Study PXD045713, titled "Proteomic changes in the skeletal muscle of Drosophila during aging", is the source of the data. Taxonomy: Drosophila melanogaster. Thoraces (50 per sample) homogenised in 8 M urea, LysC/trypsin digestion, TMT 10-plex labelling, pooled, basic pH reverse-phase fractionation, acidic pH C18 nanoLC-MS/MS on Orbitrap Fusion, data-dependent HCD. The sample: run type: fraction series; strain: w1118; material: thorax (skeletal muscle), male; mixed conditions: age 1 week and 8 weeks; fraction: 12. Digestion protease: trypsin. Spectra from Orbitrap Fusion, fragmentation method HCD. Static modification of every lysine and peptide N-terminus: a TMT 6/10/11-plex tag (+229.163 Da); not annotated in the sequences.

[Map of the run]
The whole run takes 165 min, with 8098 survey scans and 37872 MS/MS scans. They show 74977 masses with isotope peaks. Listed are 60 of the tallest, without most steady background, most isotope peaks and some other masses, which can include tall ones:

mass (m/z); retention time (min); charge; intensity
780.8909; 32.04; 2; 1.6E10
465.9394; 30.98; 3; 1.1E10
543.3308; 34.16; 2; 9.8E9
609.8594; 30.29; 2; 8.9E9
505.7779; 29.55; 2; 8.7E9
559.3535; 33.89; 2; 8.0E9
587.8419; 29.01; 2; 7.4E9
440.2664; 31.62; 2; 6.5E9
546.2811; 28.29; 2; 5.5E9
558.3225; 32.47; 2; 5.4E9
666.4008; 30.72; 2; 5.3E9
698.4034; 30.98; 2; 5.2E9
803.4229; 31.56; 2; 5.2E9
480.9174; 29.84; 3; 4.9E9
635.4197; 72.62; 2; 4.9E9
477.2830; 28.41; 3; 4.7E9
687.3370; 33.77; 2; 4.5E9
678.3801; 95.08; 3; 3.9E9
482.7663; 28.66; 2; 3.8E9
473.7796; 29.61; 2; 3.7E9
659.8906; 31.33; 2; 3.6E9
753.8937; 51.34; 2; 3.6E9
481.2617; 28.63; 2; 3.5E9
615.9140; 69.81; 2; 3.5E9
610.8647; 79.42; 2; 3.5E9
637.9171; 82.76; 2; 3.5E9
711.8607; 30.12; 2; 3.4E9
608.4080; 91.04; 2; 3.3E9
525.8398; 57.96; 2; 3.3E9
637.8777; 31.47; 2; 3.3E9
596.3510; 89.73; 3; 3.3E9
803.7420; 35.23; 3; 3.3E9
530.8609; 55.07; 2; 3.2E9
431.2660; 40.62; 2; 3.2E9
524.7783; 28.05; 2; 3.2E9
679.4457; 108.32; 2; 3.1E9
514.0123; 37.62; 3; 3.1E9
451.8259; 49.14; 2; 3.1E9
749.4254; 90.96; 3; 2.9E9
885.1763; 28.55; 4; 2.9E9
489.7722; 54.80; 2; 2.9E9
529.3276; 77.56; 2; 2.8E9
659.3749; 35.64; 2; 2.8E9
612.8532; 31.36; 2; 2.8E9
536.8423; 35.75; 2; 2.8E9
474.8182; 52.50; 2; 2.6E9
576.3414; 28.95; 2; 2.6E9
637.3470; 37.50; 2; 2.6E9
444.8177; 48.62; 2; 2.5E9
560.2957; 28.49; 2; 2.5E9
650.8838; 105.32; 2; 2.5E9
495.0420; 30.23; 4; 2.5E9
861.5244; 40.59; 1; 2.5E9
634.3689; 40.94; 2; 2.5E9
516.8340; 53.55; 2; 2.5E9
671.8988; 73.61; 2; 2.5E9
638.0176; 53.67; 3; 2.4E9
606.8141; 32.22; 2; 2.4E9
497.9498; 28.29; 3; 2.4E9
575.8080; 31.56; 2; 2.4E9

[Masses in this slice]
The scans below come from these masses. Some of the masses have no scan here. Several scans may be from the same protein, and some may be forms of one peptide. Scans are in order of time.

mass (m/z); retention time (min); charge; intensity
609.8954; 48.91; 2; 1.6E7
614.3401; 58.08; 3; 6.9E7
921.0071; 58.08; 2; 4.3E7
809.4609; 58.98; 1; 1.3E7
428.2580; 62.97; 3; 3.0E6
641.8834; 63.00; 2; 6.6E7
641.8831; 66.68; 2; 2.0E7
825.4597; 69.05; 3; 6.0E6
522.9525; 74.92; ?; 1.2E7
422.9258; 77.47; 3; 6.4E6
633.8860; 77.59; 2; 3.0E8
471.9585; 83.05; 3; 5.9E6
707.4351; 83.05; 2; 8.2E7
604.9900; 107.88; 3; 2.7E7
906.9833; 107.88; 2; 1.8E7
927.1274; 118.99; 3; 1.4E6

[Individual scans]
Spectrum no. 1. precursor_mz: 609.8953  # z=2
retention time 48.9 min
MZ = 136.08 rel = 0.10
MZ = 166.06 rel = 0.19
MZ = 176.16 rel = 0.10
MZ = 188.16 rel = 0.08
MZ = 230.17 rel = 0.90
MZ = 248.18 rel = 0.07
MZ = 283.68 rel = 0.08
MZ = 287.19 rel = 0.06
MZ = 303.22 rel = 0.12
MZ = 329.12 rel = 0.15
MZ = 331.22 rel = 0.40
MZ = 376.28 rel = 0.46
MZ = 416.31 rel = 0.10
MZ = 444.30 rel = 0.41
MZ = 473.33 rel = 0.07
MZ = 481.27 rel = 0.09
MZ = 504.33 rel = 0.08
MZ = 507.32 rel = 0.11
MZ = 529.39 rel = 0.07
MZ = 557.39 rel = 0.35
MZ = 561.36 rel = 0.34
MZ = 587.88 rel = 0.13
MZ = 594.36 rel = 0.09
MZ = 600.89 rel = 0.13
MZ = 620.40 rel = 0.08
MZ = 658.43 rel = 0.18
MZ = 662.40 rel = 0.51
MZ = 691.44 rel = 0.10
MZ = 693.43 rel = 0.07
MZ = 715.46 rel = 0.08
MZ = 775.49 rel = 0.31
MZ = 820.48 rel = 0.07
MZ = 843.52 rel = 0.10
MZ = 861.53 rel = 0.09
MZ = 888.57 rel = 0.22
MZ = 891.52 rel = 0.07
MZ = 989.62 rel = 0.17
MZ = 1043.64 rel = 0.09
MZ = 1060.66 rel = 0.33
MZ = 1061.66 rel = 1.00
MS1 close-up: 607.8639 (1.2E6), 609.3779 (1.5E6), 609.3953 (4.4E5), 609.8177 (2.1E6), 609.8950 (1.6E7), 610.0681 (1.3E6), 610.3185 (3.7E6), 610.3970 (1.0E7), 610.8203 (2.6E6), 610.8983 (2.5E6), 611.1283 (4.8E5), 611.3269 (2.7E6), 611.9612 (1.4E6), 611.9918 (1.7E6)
Putative peptide: TLLTGQK (99%)
Matched peaks:
y1 376.28
y2 504.33
y3 561.36
y4 662.40
y5 775.49
y6 888.57
b1 331.22
b2 444.30
b3 557.39
b4 658.43
b5 715.46
b6 843.52
a1 303.22
a2 416.31
a3 529.39
precursor-H2O++ 600.89
intact tag 230.17

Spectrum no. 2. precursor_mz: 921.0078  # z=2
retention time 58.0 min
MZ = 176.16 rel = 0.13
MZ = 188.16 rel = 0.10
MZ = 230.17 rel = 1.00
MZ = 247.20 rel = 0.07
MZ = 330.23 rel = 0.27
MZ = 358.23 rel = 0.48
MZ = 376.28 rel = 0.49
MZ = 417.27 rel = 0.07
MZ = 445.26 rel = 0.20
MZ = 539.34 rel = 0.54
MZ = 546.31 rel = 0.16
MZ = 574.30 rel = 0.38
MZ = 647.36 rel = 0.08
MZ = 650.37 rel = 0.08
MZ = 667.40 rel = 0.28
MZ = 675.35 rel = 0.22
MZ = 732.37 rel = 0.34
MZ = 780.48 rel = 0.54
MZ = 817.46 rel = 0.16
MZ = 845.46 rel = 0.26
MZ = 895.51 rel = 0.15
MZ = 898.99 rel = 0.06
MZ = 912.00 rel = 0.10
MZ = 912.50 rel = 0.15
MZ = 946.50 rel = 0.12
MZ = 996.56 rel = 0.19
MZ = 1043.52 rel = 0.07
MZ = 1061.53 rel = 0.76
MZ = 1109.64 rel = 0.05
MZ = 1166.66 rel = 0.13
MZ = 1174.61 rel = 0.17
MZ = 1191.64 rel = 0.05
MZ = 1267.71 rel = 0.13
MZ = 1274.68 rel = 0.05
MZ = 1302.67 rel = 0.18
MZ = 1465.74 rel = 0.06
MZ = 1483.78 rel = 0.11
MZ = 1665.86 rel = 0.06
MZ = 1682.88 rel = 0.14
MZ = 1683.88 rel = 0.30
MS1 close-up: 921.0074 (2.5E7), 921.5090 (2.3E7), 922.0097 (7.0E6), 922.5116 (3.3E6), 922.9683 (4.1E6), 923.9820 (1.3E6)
Putative peptide: QSETGLTDLQYK (99%)
Matched peaks:
y1 376.28
y2 539.34
y3 667.40
y4 780.48
y5 895.51
y6 996.56
y7 1109.64
y8 1166.66
y9 1267.71
y11 1483.78
b1 358.23
b2 445.26
b3 574.30
b4 675.35
b5 732.37
b6 845.46
b7 946.50
b8 1061.53
b9 1174.61
b10 1302.67
b11 1465.74
y3-NH3 650.37
b8-H2O 1043.52
a1 330.23
a2 417.27
a3 546.31
a4 647.36
a6 817.46
a10 1274.68
precursor-H2O++ 912.00
precursor-NH3++ 912.50
intact tag 230.17

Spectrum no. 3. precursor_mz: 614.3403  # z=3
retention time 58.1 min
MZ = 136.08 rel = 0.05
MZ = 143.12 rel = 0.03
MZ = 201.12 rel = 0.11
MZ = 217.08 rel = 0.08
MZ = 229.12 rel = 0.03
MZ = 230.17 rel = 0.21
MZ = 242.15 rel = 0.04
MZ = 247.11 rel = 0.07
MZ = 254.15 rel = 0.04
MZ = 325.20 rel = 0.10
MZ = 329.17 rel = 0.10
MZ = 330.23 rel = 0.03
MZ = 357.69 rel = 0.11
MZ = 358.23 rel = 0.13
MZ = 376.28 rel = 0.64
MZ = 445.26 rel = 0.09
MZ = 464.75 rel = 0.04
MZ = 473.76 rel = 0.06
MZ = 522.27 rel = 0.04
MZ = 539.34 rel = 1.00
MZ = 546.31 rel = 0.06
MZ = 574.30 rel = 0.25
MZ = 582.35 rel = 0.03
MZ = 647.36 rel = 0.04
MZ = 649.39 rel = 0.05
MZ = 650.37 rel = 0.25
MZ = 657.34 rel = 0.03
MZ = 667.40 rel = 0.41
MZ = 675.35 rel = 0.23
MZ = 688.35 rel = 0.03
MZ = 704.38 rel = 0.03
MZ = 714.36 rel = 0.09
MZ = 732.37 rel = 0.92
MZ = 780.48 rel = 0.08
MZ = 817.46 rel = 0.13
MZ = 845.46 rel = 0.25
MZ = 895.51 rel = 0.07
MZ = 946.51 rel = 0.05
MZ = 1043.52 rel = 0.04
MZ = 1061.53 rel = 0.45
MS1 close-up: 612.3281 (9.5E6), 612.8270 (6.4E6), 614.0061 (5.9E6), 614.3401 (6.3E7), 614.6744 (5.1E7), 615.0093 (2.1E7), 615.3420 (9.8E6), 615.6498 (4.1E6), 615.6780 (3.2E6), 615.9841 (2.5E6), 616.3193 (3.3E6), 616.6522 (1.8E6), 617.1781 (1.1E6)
Same neutral mass as scan 2, in a different charge state and at about the same time. The peaks in common include that scan's b6, b7, b8, y1, y2, y3, y4 and y5.
Putative peptide: QSETGLTDLQYK (99%)
Matched peaks:
y1 376.28
y2 539.34
y3 667.40
y4 780.48
y5 895.51
b1 358.23
b2 445.26
b3 574.30
b4 675.35
b5 732.37
b6 845.46
b7 946.51
b8 1061.53
y3-H2O 649.39
y3-NH3 650.37
b4-H2O 657.34
b5-H2O 714.36
b8-H2O 1043.52
a1 330.23
a3 546.31
a4 647.36
a5 704.38
a6 817.46
internal DL-CO 201.12
internal SE 217.08
internal DL 229.12
internal LQ 242.15
Y immonium 136.08
intact tag 230.17

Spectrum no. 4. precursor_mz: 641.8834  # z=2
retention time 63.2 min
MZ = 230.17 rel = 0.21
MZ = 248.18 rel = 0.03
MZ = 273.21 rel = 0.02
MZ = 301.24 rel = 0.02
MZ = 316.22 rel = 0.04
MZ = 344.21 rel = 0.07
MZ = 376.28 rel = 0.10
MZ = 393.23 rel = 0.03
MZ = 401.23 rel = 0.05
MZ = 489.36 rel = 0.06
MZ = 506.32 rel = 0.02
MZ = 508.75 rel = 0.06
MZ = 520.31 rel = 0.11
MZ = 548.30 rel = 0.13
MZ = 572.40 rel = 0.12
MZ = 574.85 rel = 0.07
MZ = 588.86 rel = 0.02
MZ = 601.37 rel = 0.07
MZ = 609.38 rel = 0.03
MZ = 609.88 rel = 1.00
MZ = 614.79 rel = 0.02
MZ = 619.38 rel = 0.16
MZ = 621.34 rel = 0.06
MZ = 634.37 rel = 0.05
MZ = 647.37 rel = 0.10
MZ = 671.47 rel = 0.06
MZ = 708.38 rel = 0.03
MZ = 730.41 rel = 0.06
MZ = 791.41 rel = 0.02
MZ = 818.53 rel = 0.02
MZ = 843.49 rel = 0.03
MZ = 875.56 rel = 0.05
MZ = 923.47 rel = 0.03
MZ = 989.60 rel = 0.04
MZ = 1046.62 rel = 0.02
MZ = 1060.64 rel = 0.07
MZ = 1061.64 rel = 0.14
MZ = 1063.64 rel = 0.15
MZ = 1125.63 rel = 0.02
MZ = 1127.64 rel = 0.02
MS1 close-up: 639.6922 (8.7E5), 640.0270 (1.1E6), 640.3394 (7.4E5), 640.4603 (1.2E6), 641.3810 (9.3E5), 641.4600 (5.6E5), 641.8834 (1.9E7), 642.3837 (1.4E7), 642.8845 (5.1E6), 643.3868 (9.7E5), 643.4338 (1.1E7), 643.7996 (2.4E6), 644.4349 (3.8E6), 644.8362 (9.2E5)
Putative peptide: NGFVM[Oxidation]LK (99%)
Matched peaks:
y1 376.28
y2 489.36
b1 344.21
b2 401.23
b3 548.30
b4 647.37
y3-CH4SO 572.40
y4-CH4SO 671.47
y5-CH4SO 818.53
y6-CH4SO 875.56
b5-CH4SO 730.41
b6-CH4SO 843.49
a1 316.22
a3 520.31
a4 619.38
precursor-CH4SO++ 609.88
intact tag 230.17

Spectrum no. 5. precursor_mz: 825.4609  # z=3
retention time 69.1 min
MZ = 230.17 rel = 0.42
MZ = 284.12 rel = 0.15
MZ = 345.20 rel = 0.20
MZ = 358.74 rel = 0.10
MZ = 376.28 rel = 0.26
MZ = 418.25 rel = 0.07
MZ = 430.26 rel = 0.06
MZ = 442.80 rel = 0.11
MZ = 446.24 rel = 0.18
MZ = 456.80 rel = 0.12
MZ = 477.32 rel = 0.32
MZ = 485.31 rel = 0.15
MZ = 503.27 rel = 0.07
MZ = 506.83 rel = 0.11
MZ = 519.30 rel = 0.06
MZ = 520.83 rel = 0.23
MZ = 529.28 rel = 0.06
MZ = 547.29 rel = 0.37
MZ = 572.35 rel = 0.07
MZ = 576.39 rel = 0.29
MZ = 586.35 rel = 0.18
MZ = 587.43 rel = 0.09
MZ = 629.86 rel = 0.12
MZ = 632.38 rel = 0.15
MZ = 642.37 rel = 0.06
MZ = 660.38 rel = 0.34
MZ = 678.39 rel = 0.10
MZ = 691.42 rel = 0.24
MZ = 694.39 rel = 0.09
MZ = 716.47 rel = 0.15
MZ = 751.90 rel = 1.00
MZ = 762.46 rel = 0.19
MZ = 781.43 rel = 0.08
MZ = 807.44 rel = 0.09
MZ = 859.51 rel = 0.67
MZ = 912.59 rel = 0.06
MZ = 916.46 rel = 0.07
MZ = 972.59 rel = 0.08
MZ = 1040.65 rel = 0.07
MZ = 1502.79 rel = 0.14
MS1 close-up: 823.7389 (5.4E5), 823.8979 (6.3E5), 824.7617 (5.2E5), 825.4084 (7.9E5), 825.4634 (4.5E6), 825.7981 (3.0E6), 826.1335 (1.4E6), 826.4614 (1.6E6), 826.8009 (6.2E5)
Putative peptide: KEPVGAMSEDLPADVTK (99%)
Matched peaks:
y1 376.28
y2 477.32
y3 576.39
y4 691.42
y5 762.46
y6 859.51
y6++ 430.26
y7 972.59
b1 587.43
b2 716.47
b2++ 358.74
b4 912.59
b4++ 456.80
b5++ 485.31
b6 1040.65
b6++ 520.83
b7++ 586.35
b8++ 629.86
b9++ 694.39
b10 1502.79
b10++ 751.90
internal PAD 284.12
intact tag 230.17

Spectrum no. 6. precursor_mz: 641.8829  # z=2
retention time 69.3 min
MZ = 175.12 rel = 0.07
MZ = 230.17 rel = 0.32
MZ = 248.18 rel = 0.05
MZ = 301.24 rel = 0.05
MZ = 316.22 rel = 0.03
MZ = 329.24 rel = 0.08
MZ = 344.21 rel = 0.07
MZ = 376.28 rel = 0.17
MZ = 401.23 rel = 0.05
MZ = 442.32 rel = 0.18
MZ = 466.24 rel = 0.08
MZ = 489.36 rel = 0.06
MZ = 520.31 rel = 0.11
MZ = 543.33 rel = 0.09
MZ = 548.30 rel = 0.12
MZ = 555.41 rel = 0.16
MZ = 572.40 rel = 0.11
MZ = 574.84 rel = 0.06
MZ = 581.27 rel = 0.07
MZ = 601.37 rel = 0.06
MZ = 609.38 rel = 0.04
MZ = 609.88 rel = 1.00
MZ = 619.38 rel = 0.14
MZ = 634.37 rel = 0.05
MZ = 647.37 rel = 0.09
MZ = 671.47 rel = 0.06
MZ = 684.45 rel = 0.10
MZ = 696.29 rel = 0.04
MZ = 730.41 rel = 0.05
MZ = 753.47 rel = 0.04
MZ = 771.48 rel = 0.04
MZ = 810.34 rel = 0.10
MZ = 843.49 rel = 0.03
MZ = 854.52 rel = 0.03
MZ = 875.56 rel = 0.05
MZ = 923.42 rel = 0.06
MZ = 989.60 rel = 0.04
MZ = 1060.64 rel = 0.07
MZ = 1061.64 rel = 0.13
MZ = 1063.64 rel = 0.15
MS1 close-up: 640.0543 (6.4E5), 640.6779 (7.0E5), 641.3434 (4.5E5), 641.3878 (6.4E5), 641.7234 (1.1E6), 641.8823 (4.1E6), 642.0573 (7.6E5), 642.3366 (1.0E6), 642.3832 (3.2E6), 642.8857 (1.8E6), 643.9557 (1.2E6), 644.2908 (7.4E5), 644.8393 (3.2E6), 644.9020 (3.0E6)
Same precursor as scan 4, but 6 min later. The peaks in common include scan 4's b1, b2, b3, b4, y1 and y2.
Putative peptide: NGFVM[Oxidation]LK (99%)
Matched peaks:
y1 376.28
y2 489.36
b1 344.21
b2 401.23
b3 548.30
b4 647.37
y3-CH4SO 572.40
y4-CH4SO 671.47
y6-CH4SO 875.56
b5-CH4SO 730.41
b6-CH4SO 843.49
a1 316.22
a3 520.31
a4 619.38
precursor-CH4SO++ 609.88
intact tag 230.17
Likely also present: VLIESTELNDDQYR, 3+, precursor 642.00. Ions: y1 175.12, b2 442.32, y3 466.24, b3 555.41, y4 581.27, b4 684.45, y5 696.29, b5 771.48, y6 810.34, y7 923.42

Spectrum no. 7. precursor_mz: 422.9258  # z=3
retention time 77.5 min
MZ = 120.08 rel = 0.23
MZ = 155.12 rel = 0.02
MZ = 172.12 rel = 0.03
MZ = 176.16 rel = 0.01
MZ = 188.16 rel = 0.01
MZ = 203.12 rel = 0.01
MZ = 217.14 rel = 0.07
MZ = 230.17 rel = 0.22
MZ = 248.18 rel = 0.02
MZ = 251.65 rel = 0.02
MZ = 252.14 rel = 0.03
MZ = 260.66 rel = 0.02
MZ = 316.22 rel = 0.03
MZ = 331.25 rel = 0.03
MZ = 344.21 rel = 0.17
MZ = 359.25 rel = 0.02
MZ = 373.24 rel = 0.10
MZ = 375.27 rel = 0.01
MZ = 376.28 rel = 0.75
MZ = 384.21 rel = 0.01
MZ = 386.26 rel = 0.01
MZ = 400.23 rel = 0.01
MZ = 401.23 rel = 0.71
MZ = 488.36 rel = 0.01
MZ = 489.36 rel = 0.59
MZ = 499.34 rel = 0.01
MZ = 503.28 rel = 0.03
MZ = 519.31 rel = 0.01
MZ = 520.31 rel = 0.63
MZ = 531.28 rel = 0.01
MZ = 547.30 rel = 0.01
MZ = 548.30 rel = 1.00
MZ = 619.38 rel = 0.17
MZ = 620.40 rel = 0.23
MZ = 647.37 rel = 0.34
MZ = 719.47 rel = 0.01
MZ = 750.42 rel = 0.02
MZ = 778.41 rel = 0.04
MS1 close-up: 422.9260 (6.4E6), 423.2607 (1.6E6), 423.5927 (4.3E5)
Against scan 6, this peptide measures about 16.00 Da lighter. The peaks in common include that scan's b1, b2, b3, b4, y1 and y2.
Putative peptide: NGFVMLK (99%)
Matched peaks:
y1 376.28
y2 489.36
y3 620.40
y4 719.47
b1 344.21
b2 401.23
b3 548.30
b4 647.37
b5 778.41
y1-NH3 359.25
b2-NH3 384.21
b3-NH3 531.28
a1 316.22
a2 373.24
a3 520.31
a4 619.38
a5 750.42
F immonium 120.08
intact tag 230.17

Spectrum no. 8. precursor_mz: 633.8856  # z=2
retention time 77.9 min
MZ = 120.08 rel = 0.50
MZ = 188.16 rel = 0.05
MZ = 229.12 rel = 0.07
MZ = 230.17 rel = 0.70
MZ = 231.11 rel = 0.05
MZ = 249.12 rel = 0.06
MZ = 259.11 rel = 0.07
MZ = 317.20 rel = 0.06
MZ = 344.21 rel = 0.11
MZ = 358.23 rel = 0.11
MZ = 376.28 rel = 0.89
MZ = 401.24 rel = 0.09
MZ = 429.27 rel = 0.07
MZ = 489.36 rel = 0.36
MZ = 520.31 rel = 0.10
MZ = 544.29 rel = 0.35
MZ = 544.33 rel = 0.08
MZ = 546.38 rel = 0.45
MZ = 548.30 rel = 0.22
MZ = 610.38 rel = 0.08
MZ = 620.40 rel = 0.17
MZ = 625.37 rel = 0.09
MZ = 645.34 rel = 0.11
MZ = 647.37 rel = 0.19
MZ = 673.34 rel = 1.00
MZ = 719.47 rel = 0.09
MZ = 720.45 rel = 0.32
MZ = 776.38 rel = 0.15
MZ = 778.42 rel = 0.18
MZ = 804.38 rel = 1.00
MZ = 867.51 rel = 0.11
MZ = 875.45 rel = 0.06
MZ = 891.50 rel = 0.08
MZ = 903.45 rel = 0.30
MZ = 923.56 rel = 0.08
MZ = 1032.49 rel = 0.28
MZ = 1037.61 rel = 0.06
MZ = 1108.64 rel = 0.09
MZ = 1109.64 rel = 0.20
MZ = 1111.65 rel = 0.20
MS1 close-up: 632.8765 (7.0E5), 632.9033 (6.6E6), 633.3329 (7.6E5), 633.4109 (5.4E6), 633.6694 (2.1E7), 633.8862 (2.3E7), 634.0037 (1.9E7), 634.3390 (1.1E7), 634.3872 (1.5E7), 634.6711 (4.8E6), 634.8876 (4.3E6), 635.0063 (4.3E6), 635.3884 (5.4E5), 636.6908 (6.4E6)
The same neutral mass as scan 7, at another charge and at about the same time. Shared peaks include that scan's b2, b3, b4, b5, y1, y2, y3 and y4.
Putative peptide: NGFVMLK (99%)
Matched peaks:
y1 376.28
y2 489.36
y3 620.40
y4 719.47
y6 923.56
b1 344.21
b2 401.24
b3 548.30
b4 647.37
b5 778.42
b6 891.50
a3 520.31
precursor-NH3++ 625.37
F immonium 120.08
intact tag 230.17

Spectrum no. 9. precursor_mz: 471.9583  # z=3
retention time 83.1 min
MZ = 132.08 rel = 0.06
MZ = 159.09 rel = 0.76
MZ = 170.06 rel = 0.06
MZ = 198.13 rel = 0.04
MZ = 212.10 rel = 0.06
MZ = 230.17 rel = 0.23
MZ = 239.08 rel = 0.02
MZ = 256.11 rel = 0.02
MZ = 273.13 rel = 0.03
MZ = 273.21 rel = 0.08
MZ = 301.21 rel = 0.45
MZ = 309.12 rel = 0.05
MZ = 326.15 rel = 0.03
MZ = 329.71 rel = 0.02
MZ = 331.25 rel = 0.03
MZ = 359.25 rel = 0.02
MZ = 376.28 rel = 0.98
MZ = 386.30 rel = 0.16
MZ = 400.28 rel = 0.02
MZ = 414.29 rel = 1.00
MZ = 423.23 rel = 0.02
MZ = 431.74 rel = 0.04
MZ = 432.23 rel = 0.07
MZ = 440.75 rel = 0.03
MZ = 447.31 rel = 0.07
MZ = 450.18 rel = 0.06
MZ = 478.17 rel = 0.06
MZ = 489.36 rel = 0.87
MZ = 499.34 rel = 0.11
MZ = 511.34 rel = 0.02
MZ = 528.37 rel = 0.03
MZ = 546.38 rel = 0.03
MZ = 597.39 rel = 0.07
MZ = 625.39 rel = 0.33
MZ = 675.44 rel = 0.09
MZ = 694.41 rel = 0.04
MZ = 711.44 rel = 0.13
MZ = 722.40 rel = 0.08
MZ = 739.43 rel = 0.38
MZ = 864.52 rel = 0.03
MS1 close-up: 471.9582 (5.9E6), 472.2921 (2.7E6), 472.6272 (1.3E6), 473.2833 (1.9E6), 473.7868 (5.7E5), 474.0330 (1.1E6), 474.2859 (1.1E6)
Putative peptide: ALPNNWLK (99%)
Matched peaks:
y1 376.28
y2 489.36
y3 675.44
b1 301.21
b2 414.29
b3 511.34
b4 625.39
b5 739.43
y1-NH3 359.25
y3-NH3++ 329.71
b5-NH3 722.40
a1 273.21
a2 386.30
a4 597.39
a5 711.44
internal PN 212.10
internal PNN 326.15
W immonium 159.09
intact tag 230.17

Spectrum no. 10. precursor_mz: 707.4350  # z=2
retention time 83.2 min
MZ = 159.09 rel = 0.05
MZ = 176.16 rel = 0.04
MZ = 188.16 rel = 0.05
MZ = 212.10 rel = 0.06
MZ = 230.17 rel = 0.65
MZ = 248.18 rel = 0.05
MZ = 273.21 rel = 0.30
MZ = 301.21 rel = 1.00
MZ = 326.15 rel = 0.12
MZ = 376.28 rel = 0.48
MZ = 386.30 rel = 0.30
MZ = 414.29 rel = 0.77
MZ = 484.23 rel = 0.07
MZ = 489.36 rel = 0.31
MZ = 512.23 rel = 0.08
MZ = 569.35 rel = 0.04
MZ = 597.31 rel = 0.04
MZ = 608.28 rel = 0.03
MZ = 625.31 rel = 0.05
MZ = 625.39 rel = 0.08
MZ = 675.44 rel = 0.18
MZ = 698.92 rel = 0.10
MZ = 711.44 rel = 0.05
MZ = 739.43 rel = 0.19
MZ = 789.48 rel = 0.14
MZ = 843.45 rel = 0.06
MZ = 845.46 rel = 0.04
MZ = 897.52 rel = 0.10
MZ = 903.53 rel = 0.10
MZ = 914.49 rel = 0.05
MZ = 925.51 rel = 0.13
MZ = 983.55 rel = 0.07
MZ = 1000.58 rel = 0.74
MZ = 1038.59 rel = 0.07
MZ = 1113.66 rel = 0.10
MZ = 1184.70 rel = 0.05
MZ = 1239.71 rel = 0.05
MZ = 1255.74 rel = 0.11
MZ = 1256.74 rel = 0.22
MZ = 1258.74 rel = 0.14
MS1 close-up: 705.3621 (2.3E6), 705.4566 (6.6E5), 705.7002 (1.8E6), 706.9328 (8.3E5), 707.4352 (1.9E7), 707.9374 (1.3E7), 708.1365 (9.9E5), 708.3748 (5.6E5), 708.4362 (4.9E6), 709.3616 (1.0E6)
The same neutral mass as scan 9, at another charge and at about the same time. The peaks in common include scan 9's b1, b2, b4, b5, y1, y2 and y3.
Putative peptide: ALPNNWLK (99%)
Matched peaks:
y1 376.28
y2 489.36
y3 675.44
y4 789.48
y5 903.53
y6 1000.58
y7 1113.66
b1 301.21
b2 414.29
b4 625.39
b5 739.43
b6 925.51
b7 1038.59
y6-NH3 983.55
a1 273.21
a2 386.30
a5 711.44
a6 897.52
precursor-NH3++ 698.92
internal PN 212.10
internal PNN 326.15
internal PNNW 512.23
internal PNNWL 625.31
W immonium 159.09
intact tag 230.17

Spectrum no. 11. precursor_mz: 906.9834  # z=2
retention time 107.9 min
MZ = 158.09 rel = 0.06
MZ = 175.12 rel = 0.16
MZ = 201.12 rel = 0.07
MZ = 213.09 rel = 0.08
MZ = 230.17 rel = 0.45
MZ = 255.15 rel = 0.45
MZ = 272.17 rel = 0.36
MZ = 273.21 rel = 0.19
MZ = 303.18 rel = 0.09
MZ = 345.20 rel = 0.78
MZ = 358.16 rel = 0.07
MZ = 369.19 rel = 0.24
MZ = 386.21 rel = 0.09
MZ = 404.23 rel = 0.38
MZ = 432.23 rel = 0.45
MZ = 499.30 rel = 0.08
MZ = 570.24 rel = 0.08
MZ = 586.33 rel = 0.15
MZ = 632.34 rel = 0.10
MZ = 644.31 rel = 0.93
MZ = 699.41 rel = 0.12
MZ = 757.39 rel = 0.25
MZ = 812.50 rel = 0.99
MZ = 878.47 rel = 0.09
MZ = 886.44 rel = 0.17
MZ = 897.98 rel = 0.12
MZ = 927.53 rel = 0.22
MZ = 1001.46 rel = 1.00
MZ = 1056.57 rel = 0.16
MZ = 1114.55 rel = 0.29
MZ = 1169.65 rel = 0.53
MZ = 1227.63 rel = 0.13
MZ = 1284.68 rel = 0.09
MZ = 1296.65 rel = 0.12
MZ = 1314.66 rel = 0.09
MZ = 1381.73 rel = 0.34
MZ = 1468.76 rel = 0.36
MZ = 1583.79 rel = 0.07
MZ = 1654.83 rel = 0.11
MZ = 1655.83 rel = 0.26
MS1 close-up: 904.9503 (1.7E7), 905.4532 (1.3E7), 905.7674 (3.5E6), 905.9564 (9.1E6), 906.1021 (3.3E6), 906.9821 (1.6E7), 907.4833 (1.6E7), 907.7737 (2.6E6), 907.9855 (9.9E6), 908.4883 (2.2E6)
Putative peptide: DSPDIEDLLSLNPR (99%)
Matched peaks:
y1 175.12
y2 272.17
y3 386.21
y4 499.30
y5 586.33
y6 699.41
y7 812.50
y8 927.53
y9 1056.57
y10 1169.65
y11 1284.68
y12 1381.73
y13 1468.76
b1 345.20
b2 432.23
b4 644.31
b5 757.39
b6 886.44
b7 1001.46
b8 1114.55
b9 1227.63
b10 1314.66
y1-NH3 158.09
y2-NH3 255.15
y3-NH3 369.19
b10-H2O 1296.65
a2 404.23
precursor-H2O++ 897.98
internal LS 201.12
internal PD 213.09
internal DIE 358.16
internal PDIED 570.24
intact tag 230.17

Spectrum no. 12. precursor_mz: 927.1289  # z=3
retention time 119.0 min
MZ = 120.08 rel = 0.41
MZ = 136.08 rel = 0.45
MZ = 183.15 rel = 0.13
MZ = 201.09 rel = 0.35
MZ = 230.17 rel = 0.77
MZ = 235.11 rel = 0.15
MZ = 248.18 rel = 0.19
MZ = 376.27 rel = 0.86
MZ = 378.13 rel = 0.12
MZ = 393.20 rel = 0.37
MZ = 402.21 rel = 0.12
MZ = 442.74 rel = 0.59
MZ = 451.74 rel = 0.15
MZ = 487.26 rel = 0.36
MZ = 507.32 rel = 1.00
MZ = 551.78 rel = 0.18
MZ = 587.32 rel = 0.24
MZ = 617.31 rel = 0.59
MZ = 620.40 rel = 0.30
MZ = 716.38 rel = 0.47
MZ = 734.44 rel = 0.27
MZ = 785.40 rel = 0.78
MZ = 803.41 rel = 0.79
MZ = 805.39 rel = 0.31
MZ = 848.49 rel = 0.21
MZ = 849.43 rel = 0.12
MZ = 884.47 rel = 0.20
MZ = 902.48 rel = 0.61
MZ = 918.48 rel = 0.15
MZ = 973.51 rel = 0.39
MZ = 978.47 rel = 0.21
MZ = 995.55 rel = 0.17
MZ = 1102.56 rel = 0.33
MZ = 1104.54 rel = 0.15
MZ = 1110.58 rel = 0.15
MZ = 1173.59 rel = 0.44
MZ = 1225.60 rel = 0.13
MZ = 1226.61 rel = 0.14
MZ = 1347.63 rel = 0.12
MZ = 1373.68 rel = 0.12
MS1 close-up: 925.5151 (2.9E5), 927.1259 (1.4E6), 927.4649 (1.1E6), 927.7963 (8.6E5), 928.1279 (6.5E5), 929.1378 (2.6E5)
Putative peptide: QGSDVSVAEAYAFDDFNNIMK (99%)
Matched peaks:
y1 376.27
y2 507.32
y3 620.40
y4 734.44
y5 848.49
y6 995.55
y7 1110.58
y8 1225.60
b4 617.31
b5 716.38
b6 803.41
b7 902.48
b8 973.51
b9 1102.56
b10 1173.59
b6-H2O 785.40
b7-H2O 884.47
internal AE 201.09
internal AY 235.11
internal FDD 378.13
F immonium 120.08
Y immonium 136.08
intact tag 230.17
y8 13C 1226.61

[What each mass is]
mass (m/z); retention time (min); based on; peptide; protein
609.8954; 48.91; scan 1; TLLTGQK; GH07914p (Q961T9)
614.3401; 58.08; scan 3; QSETGLTDLQYK; GH07914p (Q961T9)
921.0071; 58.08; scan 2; QSETGLTDLQYK; GH07914p (Q961T9)
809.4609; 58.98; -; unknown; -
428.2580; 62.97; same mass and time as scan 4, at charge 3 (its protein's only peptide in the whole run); NGFVM[Oxidation]LK; eEF5 (rests on one peptide)
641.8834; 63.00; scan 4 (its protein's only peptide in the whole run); NGFVM[Oxidation]LK; eEF5 (rests on one peptide)
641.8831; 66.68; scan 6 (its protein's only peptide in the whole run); NGFVM[Oxidation]LK; eEF5 (rests on one peptide)
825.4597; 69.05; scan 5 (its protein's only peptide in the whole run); KEPVGAMSEDLPADVTK; SerRS (rests on one peptide)
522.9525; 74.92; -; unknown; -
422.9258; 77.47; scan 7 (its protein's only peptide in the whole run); NGFVMLK; eEF5 (rests on one peptide)
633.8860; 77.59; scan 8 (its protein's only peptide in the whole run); NGFVMLK; eEF5 (rests on one peptide)
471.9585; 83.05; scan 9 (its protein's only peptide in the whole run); ALPNNWLK; CD98hc (rests on one peptide)
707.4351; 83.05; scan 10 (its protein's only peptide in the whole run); ALPNNWLK; CD98hc (rests on one peptide)
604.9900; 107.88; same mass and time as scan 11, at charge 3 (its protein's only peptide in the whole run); DSPDIEDLLSLNPR; su(r) (rests on one peptide)
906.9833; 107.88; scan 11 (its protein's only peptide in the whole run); DSPDIEDLLSLNPR; su(r) (rests on one peptide)
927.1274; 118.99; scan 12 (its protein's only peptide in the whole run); QGSDVSVAEAYAFDDFNNIMK; Putative sodium-coupled neutral amino acid transporter 11 (Q8MRD1) (rests on one peptide)

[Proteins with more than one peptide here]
- Scans 1, 2 and 3: 2 peptides of GH07914p (BG:DS00941.11, Q961T9). These scans cover residues 116-134 of its 170 residues.